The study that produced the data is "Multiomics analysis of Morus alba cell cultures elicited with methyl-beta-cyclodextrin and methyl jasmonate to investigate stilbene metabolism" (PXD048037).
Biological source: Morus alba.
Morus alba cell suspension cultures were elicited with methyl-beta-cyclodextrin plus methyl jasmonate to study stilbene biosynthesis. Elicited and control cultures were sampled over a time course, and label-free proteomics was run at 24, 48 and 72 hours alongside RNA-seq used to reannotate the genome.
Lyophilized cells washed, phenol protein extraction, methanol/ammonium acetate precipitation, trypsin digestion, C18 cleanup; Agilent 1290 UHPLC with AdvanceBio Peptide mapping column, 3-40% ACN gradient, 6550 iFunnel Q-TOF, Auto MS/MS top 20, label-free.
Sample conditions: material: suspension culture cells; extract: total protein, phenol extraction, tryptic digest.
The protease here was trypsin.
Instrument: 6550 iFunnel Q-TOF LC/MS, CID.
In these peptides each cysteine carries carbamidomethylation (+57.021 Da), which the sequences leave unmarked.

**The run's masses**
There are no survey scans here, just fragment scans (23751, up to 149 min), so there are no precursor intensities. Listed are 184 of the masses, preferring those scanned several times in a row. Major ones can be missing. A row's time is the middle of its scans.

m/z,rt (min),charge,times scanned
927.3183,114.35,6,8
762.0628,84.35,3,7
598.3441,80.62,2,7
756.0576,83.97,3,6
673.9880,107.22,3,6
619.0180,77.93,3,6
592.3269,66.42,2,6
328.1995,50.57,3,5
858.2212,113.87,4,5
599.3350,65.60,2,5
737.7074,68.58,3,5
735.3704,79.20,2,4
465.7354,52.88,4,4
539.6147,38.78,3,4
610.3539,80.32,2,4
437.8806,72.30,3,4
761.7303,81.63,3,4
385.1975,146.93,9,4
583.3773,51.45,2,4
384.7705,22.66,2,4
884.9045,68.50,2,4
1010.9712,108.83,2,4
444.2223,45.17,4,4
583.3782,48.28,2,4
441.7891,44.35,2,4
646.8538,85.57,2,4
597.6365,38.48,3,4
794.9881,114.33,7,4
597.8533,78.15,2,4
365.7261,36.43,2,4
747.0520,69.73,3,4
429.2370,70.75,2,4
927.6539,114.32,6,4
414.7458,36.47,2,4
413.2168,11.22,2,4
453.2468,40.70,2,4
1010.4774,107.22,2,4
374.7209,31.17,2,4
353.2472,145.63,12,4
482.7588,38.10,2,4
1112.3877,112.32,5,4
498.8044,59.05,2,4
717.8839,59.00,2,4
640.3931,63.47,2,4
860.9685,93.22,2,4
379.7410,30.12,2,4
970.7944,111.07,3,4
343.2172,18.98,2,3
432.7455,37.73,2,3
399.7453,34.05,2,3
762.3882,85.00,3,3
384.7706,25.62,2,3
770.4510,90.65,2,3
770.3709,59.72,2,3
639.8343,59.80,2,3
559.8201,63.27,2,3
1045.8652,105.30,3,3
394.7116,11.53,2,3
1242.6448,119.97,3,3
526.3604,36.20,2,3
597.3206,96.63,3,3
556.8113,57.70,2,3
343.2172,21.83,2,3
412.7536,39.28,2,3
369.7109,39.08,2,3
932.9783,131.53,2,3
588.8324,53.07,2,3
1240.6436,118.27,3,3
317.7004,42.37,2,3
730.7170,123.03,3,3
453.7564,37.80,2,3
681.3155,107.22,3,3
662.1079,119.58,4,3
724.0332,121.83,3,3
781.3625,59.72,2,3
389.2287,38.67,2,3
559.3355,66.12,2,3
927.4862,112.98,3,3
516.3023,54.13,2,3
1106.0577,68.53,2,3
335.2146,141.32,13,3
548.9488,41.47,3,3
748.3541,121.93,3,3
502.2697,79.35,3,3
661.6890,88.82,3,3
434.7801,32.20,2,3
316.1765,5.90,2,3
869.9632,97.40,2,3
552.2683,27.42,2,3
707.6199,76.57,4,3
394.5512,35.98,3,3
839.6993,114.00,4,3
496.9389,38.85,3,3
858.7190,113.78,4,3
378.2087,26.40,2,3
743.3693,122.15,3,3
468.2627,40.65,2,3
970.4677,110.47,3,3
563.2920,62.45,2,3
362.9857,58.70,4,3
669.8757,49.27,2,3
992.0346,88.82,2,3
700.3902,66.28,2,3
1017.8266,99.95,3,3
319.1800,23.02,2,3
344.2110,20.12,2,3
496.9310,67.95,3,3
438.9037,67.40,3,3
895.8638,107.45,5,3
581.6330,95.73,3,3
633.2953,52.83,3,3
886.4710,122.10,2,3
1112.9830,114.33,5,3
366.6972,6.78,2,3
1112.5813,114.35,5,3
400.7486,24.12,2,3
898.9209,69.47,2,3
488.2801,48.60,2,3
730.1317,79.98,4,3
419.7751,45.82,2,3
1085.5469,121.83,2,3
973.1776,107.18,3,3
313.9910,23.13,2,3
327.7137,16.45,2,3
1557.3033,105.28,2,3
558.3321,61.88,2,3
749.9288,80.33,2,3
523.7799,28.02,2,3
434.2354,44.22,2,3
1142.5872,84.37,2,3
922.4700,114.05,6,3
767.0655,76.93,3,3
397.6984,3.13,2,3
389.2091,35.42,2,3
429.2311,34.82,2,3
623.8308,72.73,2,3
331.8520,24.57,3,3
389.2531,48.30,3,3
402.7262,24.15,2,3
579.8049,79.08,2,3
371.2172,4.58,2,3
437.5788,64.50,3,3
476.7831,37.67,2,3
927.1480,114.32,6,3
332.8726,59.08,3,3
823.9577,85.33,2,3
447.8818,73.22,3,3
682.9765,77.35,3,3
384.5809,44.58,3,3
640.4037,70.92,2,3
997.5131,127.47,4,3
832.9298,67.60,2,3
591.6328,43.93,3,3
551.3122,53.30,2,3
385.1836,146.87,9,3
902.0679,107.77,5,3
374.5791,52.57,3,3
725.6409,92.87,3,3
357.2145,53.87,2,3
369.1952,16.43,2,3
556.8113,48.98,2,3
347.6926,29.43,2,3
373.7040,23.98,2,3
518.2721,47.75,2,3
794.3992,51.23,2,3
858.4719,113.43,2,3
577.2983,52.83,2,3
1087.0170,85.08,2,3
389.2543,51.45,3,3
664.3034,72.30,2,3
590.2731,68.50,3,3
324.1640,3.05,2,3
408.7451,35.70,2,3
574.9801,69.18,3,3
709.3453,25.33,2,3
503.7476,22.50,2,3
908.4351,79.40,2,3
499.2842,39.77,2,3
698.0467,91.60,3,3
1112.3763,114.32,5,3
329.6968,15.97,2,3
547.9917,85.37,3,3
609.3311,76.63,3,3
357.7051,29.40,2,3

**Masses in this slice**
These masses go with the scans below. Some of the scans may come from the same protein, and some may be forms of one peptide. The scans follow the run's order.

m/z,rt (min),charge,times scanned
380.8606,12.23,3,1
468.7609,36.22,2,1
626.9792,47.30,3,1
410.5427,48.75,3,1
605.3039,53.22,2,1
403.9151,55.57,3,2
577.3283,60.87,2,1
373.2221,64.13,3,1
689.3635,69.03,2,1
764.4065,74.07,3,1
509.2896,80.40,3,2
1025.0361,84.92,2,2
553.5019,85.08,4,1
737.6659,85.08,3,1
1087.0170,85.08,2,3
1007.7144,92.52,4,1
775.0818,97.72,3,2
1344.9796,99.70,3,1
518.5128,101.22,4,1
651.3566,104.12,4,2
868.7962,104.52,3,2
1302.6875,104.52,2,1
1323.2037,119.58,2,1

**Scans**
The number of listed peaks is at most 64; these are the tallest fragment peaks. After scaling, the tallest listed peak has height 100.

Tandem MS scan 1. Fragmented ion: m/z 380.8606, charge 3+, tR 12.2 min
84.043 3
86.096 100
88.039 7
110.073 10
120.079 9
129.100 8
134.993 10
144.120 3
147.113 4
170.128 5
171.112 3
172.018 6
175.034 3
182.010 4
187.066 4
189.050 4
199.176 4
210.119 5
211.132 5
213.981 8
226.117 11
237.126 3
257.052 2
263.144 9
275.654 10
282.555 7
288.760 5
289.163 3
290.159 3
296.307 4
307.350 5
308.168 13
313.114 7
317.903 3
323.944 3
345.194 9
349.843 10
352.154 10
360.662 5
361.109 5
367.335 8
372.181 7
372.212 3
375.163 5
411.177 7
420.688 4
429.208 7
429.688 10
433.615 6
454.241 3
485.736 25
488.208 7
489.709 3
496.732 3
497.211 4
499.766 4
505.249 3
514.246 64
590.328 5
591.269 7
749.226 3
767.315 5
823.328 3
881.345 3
Ions assigned: 147.113 = y_1; 360.662 = y_6++; 308.168 = b_3; 211.132 = b_4++; 372.181 = y_3-NH3; 352.154 = y_6-NH3++; 290.159 = b_3-H2O; 84.043 = imm. E-H2O; 86.096 = imm. L/I; 88.039 = imm. D; 110.073 = imm. H
Sequence: HGLLDESQNK (confidence 65%)
Protein: 40S ribosomal protein S9-2 (L484_006534, W9QV98, Morus notabilis), if the peptide is right

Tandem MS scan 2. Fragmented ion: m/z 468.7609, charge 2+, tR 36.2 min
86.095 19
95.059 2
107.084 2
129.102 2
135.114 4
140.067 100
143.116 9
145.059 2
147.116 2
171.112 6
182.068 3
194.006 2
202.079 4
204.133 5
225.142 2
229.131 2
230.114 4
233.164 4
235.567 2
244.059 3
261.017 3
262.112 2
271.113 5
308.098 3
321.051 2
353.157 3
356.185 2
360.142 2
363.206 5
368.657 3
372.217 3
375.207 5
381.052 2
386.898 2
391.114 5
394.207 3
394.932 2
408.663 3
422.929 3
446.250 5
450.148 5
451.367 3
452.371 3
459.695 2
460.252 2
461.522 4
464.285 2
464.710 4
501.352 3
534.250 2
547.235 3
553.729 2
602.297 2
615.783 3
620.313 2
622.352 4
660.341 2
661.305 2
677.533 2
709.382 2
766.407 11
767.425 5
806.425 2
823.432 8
Ions assigned: 147.116 = y_1; 204.133 = y_2; 464.285 = y_4; 622.352 = y_6; 709.382 = y_7; 766.407 = y_8; 823.432 = y_9; 171.112 = b_2; 620.313 = b_7; 129.102 = y_1-H2O; 602.297 = b_7-H2O; 143.116 = a_2; 460.252 = prec-NH3++; 86.095 = imm. L/I
Sequence: LGGSSAFIGK (confidence 90%) or LGGSSAFLGK (confidence 10%)
These differ only by I and L, which have the same mass.
Protein: fructokinase (L484_002798, W9SXQ4, Morus notabilis)

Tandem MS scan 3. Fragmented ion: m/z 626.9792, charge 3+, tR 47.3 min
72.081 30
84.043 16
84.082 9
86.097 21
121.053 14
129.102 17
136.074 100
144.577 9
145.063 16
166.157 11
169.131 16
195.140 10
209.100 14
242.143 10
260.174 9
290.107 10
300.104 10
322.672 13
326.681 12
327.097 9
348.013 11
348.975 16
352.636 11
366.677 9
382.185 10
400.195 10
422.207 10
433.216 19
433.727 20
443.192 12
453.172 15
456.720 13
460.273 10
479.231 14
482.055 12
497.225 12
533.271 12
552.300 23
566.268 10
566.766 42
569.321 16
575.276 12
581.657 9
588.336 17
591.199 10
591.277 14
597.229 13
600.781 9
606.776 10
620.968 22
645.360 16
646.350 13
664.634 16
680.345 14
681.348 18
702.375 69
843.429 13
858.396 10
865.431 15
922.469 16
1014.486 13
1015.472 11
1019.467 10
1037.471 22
Ions assigned: 460.273 = y_4; 588.336 = y_6; 645.360 = y_7; 702.375 = y_8; 865.431 = y_9; 433.216 = y_9++; 922.469 = y_10; 382.185 = b_3; 552.300 = b_5; 680.345 = b_6; 843.429 = b_7; 422.207 = b_7++; 479.231 = b_8++; 1014.486 = b_9; 129.102 = y_1-H2O; 1019.467 = y_11-NH3; 591.277 = y_12-H2O++; 858.396 = b_17-NH3++; 620.968 = prec-H2O+++; 209.100 = int(HA); 72.081 = imm. V; 84.043 = imm. E-H2O; 86.097 = imm. L/I; 136.074 = imm. Y
Sequence: LMHAVQYNGYGGGAEALK (confidence 99%)
Protein: Putative quinone-oxidoreductase-like protein (L484_015814, W9RLQ1, Morus notabilis)

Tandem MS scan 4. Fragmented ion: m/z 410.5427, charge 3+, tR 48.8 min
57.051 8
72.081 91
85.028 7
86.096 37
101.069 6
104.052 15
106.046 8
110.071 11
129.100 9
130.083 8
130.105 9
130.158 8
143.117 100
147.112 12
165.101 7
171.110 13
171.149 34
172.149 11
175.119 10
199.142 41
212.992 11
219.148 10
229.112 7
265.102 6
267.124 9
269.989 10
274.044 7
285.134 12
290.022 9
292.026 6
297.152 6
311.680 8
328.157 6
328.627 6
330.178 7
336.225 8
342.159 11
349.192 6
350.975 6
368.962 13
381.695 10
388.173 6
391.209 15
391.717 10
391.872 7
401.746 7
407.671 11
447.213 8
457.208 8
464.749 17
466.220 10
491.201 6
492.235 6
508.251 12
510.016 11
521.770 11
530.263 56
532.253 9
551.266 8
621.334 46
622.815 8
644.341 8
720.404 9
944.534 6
Ions assigned: 147.112 = y_1; 644.341 = y_6; 391.209 = y_7++; 464.749 = y_8++; 530.263 = y_9++; 171.110 = b_2; 129.100 = y_1-H2O; 143.117 = a_2; 285.134 = int(FH); 72.081 = imm. V; 86.096 = imm. L/I; 104.052 = imm. M; 110.071 = imm. H
Sequence: GLMFHGFHGVK (confidence 90%)
Protein: 7,8-dihydroneopterin aldolase (L484_005524, W9QPY2, Morus notabilis)

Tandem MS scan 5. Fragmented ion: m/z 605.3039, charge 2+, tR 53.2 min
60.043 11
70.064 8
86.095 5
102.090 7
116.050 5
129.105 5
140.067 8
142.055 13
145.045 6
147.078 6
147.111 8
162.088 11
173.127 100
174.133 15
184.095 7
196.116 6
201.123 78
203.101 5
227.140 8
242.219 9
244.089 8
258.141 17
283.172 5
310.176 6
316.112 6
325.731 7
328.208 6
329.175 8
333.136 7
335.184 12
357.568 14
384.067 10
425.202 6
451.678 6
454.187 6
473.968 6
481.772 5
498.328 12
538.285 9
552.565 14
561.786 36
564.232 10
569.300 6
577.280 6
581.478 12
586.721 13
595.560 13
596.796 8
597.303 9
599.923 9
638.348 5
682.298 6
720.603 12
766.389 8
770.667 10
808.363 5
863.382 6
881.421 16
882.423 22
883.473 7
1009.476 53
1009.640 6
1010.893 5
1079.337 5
Ions assigned: 147.111 = y_1; 310.176 = y_2; 425.202 = y_3; 538.285 = y_4; 766.389 = y_6; 881.421 = y_7; 1009.476 = y_9; 561.786 = y_10++; 201.123 = b_2; 258.141 = b_3; 882.423 = b_9-H2O; 173.127 = a_2; 596.796 = prec-NH3++; 316.112 = int(ADE); 60.043 = imm. S; 86.095 = imm. L/I; 174.133 = a_2 M+1; 597.303 = prec-NH3++ M+1
Sequence: SLGADEVLDYK (confidence 99%)
Protein: Putative quinone-oxidoreductase-like protein (L484_015814, W9RLQ1, Morus notabilis)

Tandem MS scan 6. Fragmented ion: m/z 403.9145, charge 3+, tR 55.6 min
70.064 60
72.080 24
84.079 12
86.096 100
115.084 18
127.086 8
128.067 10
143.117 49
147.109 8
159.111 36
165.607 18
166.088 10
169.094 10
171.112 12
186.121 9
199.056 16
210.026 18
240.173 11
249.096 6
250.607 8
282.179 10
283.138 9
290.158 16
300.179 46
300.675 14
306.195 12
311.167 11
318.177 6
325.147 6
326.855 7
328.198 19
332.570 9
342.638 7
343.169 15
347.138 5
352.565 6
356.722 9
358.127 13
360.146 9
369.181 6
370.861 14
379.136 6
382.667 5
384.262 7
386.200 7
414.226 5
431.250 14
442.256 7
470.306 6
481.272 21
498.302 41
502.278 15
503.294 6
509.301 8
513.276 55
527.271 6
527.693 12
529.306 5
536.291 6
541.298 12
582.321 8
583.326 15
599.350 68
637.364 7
Ions assigned: no ion series assigned
Sequence: not identified

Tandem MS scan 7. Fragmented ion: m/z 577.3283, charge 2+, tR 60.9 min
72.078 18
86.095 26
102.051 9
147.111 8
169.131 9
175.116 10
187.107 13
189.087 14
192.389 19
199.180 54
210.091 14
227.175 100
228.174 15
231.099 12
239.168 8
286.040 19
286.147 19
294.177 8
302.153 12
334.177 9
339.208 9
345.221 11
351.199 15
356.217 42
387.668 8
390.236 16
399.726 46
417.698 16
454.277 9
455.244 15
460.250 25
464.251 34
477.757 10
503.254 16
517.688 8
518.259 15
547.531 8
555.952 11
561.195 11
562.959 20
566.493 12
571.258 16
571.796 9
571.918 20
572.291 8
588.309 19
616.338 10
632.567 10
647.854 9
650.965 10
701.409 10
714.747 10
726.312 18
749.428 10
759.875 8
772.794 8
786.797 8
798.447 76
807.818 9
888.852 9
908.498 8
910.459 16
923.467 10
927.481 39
Ions assigned: 175.116 = y_1; 345.221 = y_3; 460.250 = y_4; 588.309 = y_5; 351.199 = y_6++; 798.447 = y_7; 399.726 = y_7++; 927.481 = y_8; 464.251 = y_8++; 227.175 = b_2; 356.217 = b_3; 908.498 = b_8; 286.147 = y_5-NH3++; 910.459 = y_8-NH3; 455.244 = y_8-H2O++; 199.180 = a_2; 72.078 = imm. V; 86.095 = imm. L/I
Sequence: LLEPLQDVAR (confidence 90%)
Protein: protein disulfide-isomerase (L484_026206, W9R659, Morus notabilis)

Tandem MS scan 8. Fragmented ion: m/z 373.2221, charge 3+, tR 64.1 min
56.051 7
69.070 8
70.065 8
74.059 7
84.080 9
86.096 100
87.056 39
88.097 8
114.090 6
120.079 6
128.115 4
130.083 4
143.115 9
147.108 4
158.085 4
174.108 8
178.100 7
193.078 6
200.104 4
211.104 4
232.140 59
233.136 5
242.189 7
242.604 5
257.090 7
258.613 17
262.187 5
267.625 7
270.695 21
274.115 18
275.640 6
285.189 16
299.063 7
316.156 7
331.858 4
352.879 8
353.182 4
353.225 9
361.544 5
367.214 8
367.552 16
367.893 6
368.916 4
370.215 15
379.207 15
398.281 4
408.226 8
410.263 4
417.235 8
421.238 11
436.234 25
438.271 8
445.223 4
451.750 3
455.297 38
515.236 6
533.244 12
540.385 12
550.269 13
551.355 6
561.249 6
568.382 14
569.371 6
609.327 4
Ions assigned: 232.140 = y_2; 379.207 = y_3; 436.234 = y_4; 550.269 = y_5; 275.640 = y_5++; 417.235 = y_8++; 285.189 = b_2; 398.281 = b_3; 455.297 = b_4; 568.382 = b_5; 533.244 = y_5-NH3; 438.271 = b_4-NH3; 551.355 = b_5-NH3; 540.385 = a_5; 367.214 = prec-H2O+++; 84.080 = imm. K-NH3; 86.096 = imm. L/I; 87.056 = imm. N; 120.079 = imm. F
Sequence: [Carbamyl]-IKIGINGFGR (confidence 55%) or IK[Carbamyl]IGINGFGR (confidence 35%)
Too few site-determining ions to place the modification firmly.
Protein: Glyceraldehyde-3-phosphate dehydrogenase (L484_006727, W9RTC6, Morus notabilis)

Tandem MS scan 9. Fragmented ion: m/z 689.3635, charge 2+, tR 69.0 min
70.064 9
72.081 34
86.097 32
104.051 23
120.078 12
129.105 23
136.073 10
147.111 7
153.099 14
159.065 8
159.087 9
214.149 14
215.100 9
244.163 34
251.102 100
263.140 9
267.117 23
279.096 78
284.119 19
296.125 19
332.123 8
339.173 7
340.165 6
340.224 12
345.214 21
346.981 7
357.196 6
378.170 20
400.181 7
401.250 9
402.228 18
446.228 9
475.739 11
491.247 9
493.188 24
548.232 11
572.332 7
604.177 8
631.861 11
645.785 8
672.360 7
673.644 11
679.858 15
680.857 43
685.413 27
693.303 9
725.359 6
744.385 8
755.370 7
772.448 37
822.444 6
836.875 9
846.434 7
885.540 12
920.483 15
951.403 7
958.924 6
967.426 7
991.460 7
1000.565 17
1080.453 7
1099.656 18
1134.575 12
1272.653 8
Ions assigned: 147.111 = y_1; 244.163 = y_2; 345.214 = y_3; 402.228 = y_4; 572.332 = y_6; 685.413 = y_7; 772.448 = y_8; 885.540 = y_9; 1000.565 = y_10; 1099.656 = y_11; 631.861 = y_12++; 279.096 = b_2; 378.170 = b_3; 493.188 = b_4; 693.303 = b_6; 1134.575 = b_11; 251.102 = a_2; 680.857 = prec-NH3++; 215.100 = int(VD); 491.247 = int(YVDI); 70.064 = imm. P; 72.081 = imm. V; 86.097 = imm. L/I; 136.073 = imm. Y
Sequence: DYVDISIAVGTPK (confidence 99%)
Protein: dihydrolipoyllysine-residue succinyltransferase (L484_011938, W9R4B7, Morus notabilis)

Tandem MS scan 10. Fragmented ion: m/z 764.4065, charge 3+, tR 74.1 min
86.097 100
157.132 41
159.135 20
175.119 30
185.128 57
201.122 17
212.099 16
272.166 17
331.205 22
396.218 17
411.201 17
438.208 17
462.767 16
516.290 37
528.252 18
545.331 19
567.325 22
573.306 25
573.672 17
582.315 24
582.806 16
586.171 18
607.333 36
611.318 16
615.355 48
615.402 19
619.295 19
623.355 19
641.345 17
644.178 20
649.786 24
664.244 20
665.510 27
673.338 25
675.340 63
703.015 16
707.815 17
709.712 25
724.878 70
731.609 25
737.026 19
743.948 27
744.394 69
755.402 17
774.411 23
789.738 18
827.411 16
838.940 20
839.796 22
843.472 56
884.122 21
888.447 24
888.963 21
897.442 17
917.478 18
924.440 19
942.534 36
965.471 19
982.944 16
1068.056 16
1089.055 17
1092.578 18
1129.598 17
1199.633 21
Ions assigned: 175.119 = y_1; 331.205 = y_3; 516.290 = y_5; 615.355 = y_6; 744.394 = y_7; 843.472 = y_8; 942.534 = y_9; 1199.633 = y_12; 623.355 = b_5; 1092.578 = b_10; 582.315 = b_11++; 675.340 = b_13++; 724.878 = b_14++; 774.411 = b_15++; 838.940 = b_16++; 462.767 = y_9-H2O++; 641.345 = y_13-NH3++; 573.306 = b_11-H2O++; 86.097 = imm. L/I
Sequence: KFPHIPGTDVAGEVVEVGQGVR (confidence 90%)
Protein: Putative quinone-oxidoreductase-like protein (L484_015814, W9RLQ1, Morus notabilis)

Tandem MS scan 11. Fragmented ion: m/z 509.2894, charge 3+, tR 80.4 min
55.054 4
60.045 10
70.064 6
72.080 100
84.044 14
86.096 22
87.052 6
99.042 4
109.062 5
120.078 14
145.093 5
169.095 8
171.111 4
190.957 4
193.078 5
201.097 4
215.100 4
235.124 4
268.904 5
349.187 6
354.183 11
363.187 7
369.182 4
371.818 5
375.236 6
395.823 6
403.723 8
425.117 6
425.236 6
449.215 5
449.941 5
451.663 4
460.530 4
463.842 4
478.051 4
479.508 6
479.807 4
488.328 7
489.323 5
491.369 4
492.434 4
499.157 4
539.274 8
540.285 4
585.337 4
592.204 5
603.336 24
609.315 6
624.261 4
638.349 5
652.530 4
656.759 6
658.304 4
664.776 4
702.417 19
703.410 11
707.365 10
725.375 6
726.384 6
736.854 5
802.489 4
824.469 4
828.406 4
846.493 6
Ions assigned: 375.236 = y_3; 488.328 = y_4; 603.336 = y_5; 702.417 = y_6; 425.236 = b_4; 539.274 = b_5; 638.349 = b_6; 725.375 = b_7; 585.337 = y_5-H2O; 707.365 = b_7-H2O; 215.100 = int(VD); 60.045 = imm. S; 70.064 = imm. P; 72.080 = imm. V; 86.096 = imm. L/I
Sequence: [Formyl]-VPTVNVSVVDLTVR (confidence 80%) or VPT[Formyl]VNVSVVDLTVR (confidence 10%)
Too few site-determining ions to place the modification firmly.
Protein: a variant or close relative of Glyceraldehyde-3-phosphate dehydrogenase (L484_006727, W9RTC6, Morus notabilis)

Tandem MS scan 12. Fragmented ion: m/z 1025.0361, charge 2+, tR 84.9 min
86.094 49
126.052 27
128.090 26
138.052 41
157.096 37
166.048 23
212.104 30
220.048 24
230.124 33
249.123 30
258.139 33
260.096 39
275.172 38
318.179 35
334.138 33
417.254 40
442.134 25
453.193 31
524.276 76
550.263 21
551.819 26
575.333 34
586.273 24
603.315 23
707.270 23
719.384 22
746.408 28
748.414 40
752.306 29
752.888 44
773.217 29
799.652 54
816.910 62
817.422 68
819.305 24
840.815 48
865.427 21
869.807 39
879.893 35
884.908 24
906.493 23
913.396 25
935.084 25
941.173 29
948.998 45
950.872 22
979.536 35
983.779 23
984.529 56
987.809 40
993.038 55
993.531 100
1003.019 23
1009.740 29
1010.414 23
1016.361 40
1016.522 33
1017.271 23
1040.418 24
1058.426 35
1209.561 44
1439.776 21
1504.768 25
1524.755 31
Ions assigned: 275.172 = y_2; 748.414 = y_7; 984.529 = y_9; 816.910 = y_15++; 318.179 = b_3; 417.254 = b_4; 603.315 = b_6; 258.139 = y_2-NH3; 1439.776 = y_14-CH4SO; 993.038 = prec-CH4SO++; 1016.522 = prec-NH3++; 86.094 = imm. L/I; 993.531 = prec-CH4SO++ M+1
Sequence: FGIVEGLM[Oxidation]TTVHSITATQK (confidence 90%)
Protein: Glyceraldehyde-3-phosphate dehydrogenase (L484_006727, W9RTC6, Morus notabilis)

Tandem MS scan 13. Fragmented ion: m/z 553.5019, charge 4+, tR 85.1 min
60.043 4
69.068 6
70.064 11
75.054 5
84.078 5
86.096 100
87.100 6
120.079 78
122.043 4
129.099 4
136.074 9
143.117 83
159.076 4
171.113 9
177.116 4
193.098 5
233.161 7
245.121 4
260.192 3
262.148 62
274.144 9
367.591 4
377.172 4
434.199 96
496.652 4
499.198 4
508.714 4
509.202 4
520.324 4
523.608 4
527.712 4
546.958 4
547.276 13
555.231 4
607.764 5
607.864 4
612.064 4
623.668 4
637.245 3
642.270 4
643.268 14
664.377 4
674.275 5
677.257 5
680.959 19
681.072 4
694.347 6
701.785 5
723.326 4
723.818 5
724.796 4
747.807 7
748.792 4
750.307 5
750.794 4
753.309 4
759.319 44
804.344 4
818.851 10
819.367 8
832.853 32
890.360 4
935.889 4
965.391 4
Ions assigned: 262.148 = y_2; 377.172 = y_3; 434.199 = y_4; 547.276 = y_5; 274.144 = y_5++; 694.347 = y_6; 935.889 = y_16++; 171.113 = b_2; 245.121 = y_2-NH3; 509.202 = y_9-H2O++; 143.117 = a_2; 60.043 = imm. S; 86.096 = imm. L/I; 120.079 = imm. F; 136.074 = imm. Y; 87.100 = imm. L/I M+1
Sequence: GILGYTEEDVVSTDFIGDSR and a potassium ion in place of a proton (+37.956 Da), position not fixed by the fragments (confidence 40%)
Protein: a variant or close relative of Glyceraldehyde-3-phosphate dehydrogenase (L484_006727, W9RTC6, Morus notabilis), if the peptide is right

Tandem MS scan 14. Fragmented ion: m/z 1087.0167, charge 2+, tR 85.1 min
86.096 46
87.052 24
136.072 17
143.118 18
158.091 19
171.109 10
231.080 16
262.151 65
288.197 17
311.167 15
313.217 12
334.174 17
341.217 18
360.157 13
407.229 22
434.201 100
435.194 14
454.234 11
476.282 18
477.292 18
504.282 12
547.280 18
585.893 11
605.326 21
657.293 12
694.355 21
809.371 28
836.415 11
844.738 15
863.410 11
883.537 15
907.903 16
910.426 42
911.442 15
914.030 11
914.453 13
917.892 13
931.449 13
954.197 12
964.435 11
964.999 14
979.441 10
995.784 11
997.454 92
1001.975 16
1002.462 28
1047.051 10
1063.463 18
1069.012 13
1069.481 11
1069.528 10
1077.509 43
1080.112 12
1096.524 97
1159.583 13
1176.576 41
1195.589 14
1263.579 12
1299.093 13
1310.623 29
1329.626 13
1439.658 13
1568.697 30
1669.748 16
Ions assigned: 262.151 = y_2; 434.201 = y_4; 547.280 = y_5; 694.355 = y_6; 809.371 = y_7; 910.426 = y_8; 997.454 = y_9; 1096.524 = y_10; 1195.589 = y_11; 1310.623 = y_12; 1439.658 = y_13; 1568.697 = y_14; 1669.748 = y_15; 1001.975 = y_18++; 341.217 = b_4; 504.282 = b_5; 605.326 = b_6; 863.410 = b_8; 1077.509 = b_10; 1176.576 = b_11; 158.091 = y_1-NH3; 360.157 = y_3-NH3; 979.441 = y_9-H2O; 907.903 = y_16-H2O++; 143.118 = a_2; 476.282 = a_5; 334.174 = int(LGY); 86.096 = imm. L/I
Sequence: GILGYTEEDVVSTDFIGDSR (confidence 99%)
Protein: a variant or close relative of Glyceraldehyde-3-phosphate dehydrogenase (L484_006727, W9RTC6, Morus notabilis)

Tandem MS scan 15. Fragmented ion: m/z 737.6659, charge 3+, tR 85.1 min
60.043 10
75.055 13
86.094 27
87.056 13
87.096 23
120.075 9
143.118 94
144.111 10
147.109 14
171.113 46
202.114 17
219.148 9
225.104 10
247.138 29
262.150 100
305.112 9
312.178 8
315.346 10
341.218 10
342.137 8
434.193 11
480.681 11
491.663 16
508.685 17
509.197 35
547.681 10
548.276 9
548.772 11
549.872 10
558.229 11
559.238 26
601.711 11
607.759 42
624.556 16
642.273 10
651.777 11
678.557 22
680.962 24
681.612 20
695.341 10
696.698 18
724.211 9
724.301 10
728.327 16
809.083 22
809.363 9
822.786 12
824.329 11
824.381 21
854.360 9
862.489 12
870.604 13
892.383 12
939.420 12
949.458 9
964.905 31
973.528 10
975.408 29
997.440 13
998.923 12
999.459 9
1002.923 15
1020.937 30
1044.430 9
Ions assigned: 262.150 = y_2; 434.193 = y_4; 809.363 = y_7; 997.440 = y_9; 548.772 = y_10++; 854.360 = y_15++; 1020.937 = y_18++; 680.962 = y_18+++; 171.113 = b_2; 341.218 = b_4; 143.118 = a_2; 86.094 = imm. L/I
Sequence: GILGYTEEDVVSTDFIGDSR and a potassium ion in place of a proton (+37.956 Da), position not fixed by the fragments (confidence 40%)
Protein: a variant or close relative of Glyceraldehyde-3-phosphate dehydrogenase (L484_006727, W9RTC6, Morus notabilis), if the peptide is right

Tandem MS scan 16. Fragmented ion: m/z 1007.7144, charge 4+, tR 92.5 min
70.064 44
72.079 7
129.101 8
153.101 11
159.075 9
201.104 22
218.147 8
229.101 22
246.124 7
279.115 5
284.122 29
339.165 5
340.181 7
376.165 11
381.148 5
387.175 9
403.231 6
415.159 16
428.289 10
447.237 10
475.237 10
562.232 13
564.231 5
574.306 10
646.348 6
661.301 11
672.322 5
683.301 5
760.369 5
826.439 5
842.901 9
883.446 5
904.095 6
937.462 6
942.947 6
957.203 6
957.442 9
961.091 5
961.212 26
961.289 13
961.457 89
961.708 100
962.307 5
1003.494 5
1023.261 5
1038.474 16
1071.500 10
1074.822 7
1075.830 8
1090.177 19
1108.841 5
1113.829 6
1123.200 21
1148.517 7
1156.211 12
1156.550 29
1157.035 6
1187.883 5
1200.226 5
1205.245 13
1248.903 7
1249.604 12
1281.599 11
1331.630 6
Ions assigned: 218.147 = y_2; 428.289 = y_4; 1156.550 = y_21++; 1090.177 = y_29+++; 1123.200 = y_30+++; 1156.211 = y_31+++; 1205.245 = y_32+++; 1248.903 = y_33+++; 284.122 = b_3; 415.159 = b_4; 562.232 = b_5; 661.301 = b_6; 760.369 = b_7; 129.101 = y_1-H2O; 1038.474 = b_18-H2O++; 159.075 = a_2; 381.148 = int(NEH); 403.231 = int(FVVG); 475.237 = int(PMFV); 574.306 = int(PMFVV); 70.064 = imm. P; 72.079 = imm. V
Sequence: DAPMFVVGVNEHEYKPELDIVSNASCTTNCLAPLAK with a calcium ion in place of two protons (+37.947 Da) (unlocalised) (confidence 40%)
Protein: Glyceraldehyde-3-phosphate dehydrogenase (L484_006727, W9RTC6, Morus notabilis), if the peptide is right

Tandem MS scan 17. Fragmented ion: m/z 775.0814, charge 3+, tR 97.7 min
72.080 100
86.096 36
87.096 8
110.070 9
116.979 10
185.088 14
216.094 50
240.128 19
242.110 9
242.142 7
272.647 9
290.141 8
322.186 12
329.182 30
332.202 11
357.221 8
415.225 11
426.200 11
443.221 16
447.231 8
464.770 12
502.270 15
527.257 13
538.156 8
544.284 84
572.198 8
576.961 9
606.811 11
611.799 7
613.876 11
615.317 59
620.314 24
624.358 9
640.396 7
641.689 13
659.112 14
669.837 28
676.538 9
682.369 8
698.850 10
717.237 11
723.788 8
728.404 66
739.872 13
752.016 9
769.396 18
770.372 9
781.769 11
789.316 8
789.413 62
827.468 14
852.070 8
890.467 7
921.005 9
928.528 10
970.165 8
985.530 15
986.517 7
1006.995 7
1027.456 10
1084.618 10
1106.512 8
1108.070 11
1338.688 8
Ions assigned: 447.231 = y_4; 544.284 = y_5; 272.647 = y_5++; 615.317 = y_6; 728.404 = y_7; 827.468 = y_8; 928.528 = y_9; 464.770 = y_9++; 985.530 = y_10; 1084.618 = y_11; 216.094 = b_2; 329.182 = b_3; 443.221 = b_4; 1027.456 = b_10; 1338.688 = b_13; 527.257 = y_5-NH3; 426.200 = b_4-NH3; 769.396 = prec-NH3+++; 72.080 = imm. V; 86.096 = imm. L/I
Sequence: TNLNPSEVGDIVVGTVLAPGSQR (confidence 99%)
Protein: acetyl-CoA C-acyltransferase (L484_017921, W9RJR4, Morus notabilis)

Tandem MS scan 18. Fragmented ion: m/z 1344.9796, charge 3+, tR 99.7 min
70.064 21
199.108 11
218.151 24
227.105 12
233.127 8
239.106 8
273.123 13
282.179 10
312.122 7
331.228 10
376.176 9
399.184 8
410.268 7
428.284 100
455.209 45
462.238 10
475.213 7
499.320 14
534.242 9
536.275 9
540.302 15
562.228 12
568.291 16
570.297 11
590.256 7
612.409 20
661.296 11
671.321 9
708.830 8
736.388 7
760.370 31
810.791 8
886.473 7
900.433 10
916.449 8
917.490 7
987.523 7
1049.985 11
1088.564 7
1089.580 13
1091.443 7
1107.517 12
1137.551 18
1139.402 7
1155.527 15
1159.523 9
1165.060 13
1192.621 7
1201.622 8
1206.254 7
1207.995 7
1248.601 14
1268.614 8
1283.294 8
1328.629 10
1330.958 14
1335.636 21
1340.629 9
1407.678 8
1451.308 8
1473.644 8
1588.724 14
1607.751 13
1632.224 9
Ions assigned: no ion series assigned
Sequence: no confident match

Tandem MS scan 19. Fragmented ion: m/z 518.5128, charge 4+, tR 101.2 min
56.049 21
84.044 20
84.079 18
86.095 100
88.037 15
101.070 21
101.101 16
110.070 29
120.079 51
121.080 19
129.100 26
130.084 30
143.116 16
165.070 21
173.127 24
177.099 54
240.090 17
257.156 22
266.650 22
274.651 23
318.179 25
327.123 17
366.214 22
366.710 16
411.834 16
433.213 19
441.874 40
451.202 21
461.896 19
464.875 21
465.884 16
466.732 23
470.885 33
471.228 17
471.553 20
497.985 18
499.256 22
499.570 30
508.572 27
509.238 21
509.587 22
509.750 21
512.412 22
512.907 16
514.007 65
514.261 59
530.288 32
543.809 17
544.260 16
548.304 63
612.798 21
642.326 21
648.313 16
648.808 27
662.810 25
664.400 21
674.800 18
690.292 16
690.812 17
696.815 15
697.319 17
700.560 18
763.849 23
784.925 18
Ions assigned: no ion series assigned
Sequence: none found

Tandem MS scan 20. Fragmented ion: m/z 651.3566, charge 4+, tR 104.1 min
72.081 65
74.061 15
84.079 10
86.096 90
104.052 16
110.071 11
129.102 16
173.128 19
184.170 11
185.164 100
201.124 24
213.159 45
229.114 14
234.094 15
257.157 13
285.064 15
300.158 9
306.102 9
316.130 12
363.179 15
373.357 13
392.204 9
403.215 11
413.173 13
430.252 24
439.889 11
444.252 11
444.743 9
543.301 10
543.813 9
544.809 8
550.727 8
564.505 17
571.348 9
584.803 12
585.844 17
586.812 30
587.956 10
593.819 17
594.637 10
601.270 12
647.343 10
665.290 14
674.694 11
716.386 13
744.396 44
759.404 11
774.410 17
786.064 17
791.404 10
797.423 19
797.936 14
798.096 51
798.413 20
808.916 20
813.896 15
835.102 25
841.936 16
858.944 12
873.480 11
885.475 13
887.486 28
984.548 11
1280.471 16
Ions assigned: 74.061 = y_1++; 885.475 = y_8; 984.548 = y_9; 543.301 = y_10++; 593.819 = y_11++; 744.396 = y_14++; 808.916 = y_15++; 797.423 = y_22+++; 835.102 = y_23+++; 213.159 = b_2; 774.410 = b_7; 887.486 = b_8; 444.252 = b_8++; 586.812 = b_11++; 759.404 = b_14++; 129.102 = y_1-H2O; 185.164 = a_2; 173.128 = int(TV-CO); 201.124 = int(TV); 72.081 = imm. V; 86.096 = imm. L/I; 104.052 = imm. M; 110.071 = imm. H
Sequence: VINDKFGIVEGLMTTVHSITATQK (confidence 99%)
Protein: Glyceraldehyde-3-phosphate dehydrogenase (L484_006727, W9RTC6, Morus notabilis)

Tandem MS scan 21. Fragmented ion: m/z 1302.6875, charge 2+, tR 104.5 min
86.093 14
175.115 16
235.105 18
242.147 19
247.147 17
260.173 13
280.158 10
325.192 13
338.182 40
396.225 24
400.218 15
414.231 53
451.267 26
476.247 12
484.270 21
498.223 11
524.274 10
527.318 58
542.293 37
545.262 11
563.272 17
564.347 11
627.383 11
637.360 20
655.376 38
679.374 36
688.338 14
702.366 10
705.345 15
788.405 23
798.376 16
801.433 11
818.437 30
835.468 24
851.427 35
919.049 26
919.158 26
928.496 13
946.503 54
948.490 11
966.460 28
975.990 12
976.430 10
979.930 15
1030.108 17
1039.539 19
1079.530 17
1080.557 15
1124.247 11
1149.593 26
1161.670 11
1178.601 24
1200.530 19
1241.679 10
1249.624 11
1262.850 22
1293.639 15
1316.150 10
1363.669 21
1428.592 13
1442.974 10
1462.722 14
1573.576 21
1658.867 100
Ions assigned: 338.182 = y_2; 451.267 = y_3; 564.347 = y_4; 679.374 = y_5; 851.427 = y_7; 966.460 = y_8; 1079.530 = y_9; 1178.601 = y_10; 1249.624 = y_11; 1363.669 = y_12; 1658.867 = y_15; 1039.539 = y_18++; 414.231 = b_5; 527.318 = b_6; 655.376 = b_7; 818.437 = b_8; 946.503 = b_9; 1241.679 = b_12; 325.192 = b_4-H2O; 396.225 = b_5-H2O; 637.360 = b_7-H2O; 928.496 = b_9-H2O; 627.383 = a_7; 242.147 = int(LQ); 400.218 = int(SALQ); 476.247 = int(ALQY)
Sequence: AAISALQYQPVVNAVIDGDDIIYR (confidence 99%)
Protein: dihydrolipoyllysine-residue succinyltransferase (L484_011938, W9R4B7, Morus notabilis)

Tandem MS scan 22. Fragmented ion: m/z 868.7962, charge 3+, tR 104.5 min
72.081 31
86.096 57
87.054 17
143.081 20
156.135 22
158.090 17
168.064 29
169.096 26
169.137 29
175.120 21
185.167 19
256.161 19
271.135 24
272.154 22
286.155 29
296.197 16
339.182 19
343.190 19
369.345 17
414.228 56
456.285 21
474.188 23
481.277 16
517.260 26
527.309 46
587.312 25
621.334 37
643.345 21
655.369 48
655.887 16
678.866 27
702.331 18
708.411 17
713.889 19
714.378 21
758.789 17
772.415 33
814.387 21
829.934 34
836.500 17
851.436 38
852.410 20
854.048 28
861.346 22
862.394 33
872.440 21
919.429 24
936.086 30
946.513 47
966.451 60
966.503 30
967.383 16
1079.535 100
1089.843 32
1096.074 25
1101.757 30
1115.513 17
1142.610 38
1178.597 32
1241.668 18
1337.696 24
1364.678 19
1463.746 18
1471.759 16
Same neutral mass as scan 21, in a different charge state and at about the same time. Recurring here: scan 21's b_6, b_7, b_9, b_12, y_7, y_8, y_9 and y_10.
Ions assigned: 175.120 = y_1; 851.436 = y_7; 966.451 = y_8; 1079.535 = y_9; 1178.597 = y_10; 829.934 = y_15++; 1096.074 = y_19++; 143.081 = b_2; 256.161 = b_3; 343.190 = b_4; 414.228 = b_5; 527.309 = b_6; 655.369 = b_7; 946.513 = b_9; 1142.610 = b_11; 1241.668 = b_12; 158.090 = y_1-NH3; 772.415 = y_14-H2O++; 966.503 = y_17-H2O++; 1337.696 = b_13-H2O; 296.197 = int(PVV); 481.277 = int(PVVNA); 72.081 = imm. V; 86.096 = imm. L/I; 87.054 = imm. N
Sequence: AAISALQYQPVVNAVIDGDDIIYR (confidence 99%)
Protein: dihydrolipoyllysine-residue succinyltransferase (L484_011938, W9R4B7, Morus notabilis)

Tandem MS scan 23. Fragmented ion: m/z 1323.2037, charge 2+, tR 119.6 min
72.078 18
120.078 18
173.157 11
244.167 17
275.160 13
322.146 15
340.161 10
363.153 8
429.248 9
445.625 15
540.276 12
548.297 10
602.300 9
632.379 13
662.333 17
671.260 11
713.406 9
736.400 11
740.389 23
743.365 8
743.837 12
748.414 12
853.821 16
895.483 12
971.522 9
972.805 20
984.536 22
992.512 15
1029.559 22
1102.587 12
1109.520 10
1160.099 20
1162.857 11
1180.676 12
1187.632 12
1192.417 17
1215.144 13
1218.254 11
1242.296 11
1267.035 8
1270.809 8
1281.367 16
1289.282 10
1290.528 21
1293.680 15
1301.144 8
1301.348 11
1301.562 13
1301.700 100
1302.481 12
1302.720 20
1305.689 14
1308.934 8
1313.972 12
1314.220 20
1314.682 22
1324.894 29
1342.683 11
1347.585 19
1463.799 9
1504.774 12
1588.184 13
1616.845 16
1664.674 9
Ions assigned: no ion series assigned
Sequence: not identified

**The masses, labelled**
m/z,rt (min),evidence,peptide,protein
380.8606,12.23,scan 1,HGLLDESQNK (uncertain),"40S ribosomal protein S9-2 (W9QV98), if the peptide is right"
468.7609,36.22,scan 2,LGGSSAFIGK,fructokinase (W9SXQ4)
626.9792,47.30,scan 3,LMHAVQYNGYGGGAEALK,Putative quinone-oxidoreductase-like protein (W9RLQ1)
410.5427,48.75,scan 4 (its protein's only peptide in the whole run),GLMFHGFHGVK,"7,8-dihydroneopterin aldolase (W9QPY2) (rests on one peptide)"
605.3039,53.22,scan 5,SLGADEVLDYK,Putative quinone-oxidoreductase-like protein (W9RLQ1)
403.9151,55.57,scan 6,unknown,-
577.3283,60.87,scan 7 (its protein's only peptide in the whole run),LLEPLQDVAR,protein disulfide-isomerase (W9R659) (rests on one peptide)
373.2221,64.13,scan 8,[Carbamyl]-IKIGINGFGR (site uncertain),Glyceraldehyde-3-phosphate dehydrogenase (W9RTC6)
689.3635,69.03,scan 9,DYVDISIAVGTPK,dihydrolipoyllysine-residue succinyltransferase (W9R4B7)
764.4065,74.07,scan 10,KFPHIPGTDVAGEVVEVGQGVR,Putative quinone-oxidoreductase-like protein (W9RLQ1)
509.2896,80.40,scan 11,[Formyl]-VPTVNVSVVDLTVR (site uncertain),a variant or close relative of Glyceraldehyde-3-phosphate dehydrogenase (W9RTC6)
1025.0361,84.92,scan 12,FGIVEGLM[Oxidation]TTVHSITATQK,Glyceraldehyde-3-phosphate dehydrogenase (W9RTC6)
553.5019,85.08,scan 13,GILGYTEEDVVSTDFIGDSR + a potassium ion in place of a proton (+37.956 Da) (site open) (only a guess),"a variant or close relative of Glyceraldehyde-3-phosphate dehydrogenase (W9RTC6), if the peptide is right"
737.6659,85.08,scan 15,GILGYTEEDVVSTDFIGDSR with a potassium ion in place of a proton (+37.956 Da) (unlocalised) (only a guess),"a variant or close relative of Glyceraldehyde-3-phosphate dehydrogenase (W9RTC6), if the peptide is right"
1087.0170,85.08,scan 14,GILGYTEEDVVSTDFIGDSR,a variant or close relative of Glyceraldehyde-3-phosphate dehydrogenase (W9RTC6)
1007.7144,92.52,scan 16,"DAPMFVVGVNEHEYKPELDIVSNASCTTNCLAPLAK plus a calcium ion in place of two protons (+37.947 Da), site not determined (only a guess)","Glyceraldehyde-3-phosphate dehydrogenase (W9RTC6), if the peptide is right"
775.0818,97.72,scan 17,TNLNPSEVGDIVVGTVLAPGSQR,acetyl-CoA C-acyltransferase (W9RJR4)
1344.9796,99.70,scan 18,unknown,-
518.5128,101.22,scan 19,unknown,-
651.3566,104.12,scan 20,VINDKFGIVEGLMTTVHSITATQK,Glyceraldehyde-3-phosphate dehydrogenase (W9RTC6)
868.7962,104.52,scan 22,AAISALQYQPVVNAVIDGDDIIYR,dihydrolipoyllysine-residue succinyltransferase (W9R4B7)
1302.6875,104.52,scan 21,AAISALQYQPVVNAVIDGDDIIYR,dihydrolipoyllysine-residue succinyltransferase (W9R4B7)
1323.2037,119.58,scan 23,unknown,-

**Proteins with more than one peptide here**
- Scans 3, 5 and 10: 3 peptides of Putative quinone-oxidoreductase-like protein (L484_015814, W9RLQ1, Morus notabilis). These scans cover residues 10-27, 70-91 and 203-213 of its 335 residues.
- Scans 8, 11, 12, 14 and 20: 5 peptides of Glyceraldehyde-3-phosphate dehydrogenase (L484_006727, W9RTC6, Morus notabilis) or of its close relatives. Scans 13, 15 and 16 may belong here too.
- Scans 9, 21 and 22: 2 peptides of dihydrolipoyllysine-residue succinyltransferase (L484_011938, W9R4B7, Morus notabilis). These scans cover residues 260-296 of its 424 residues.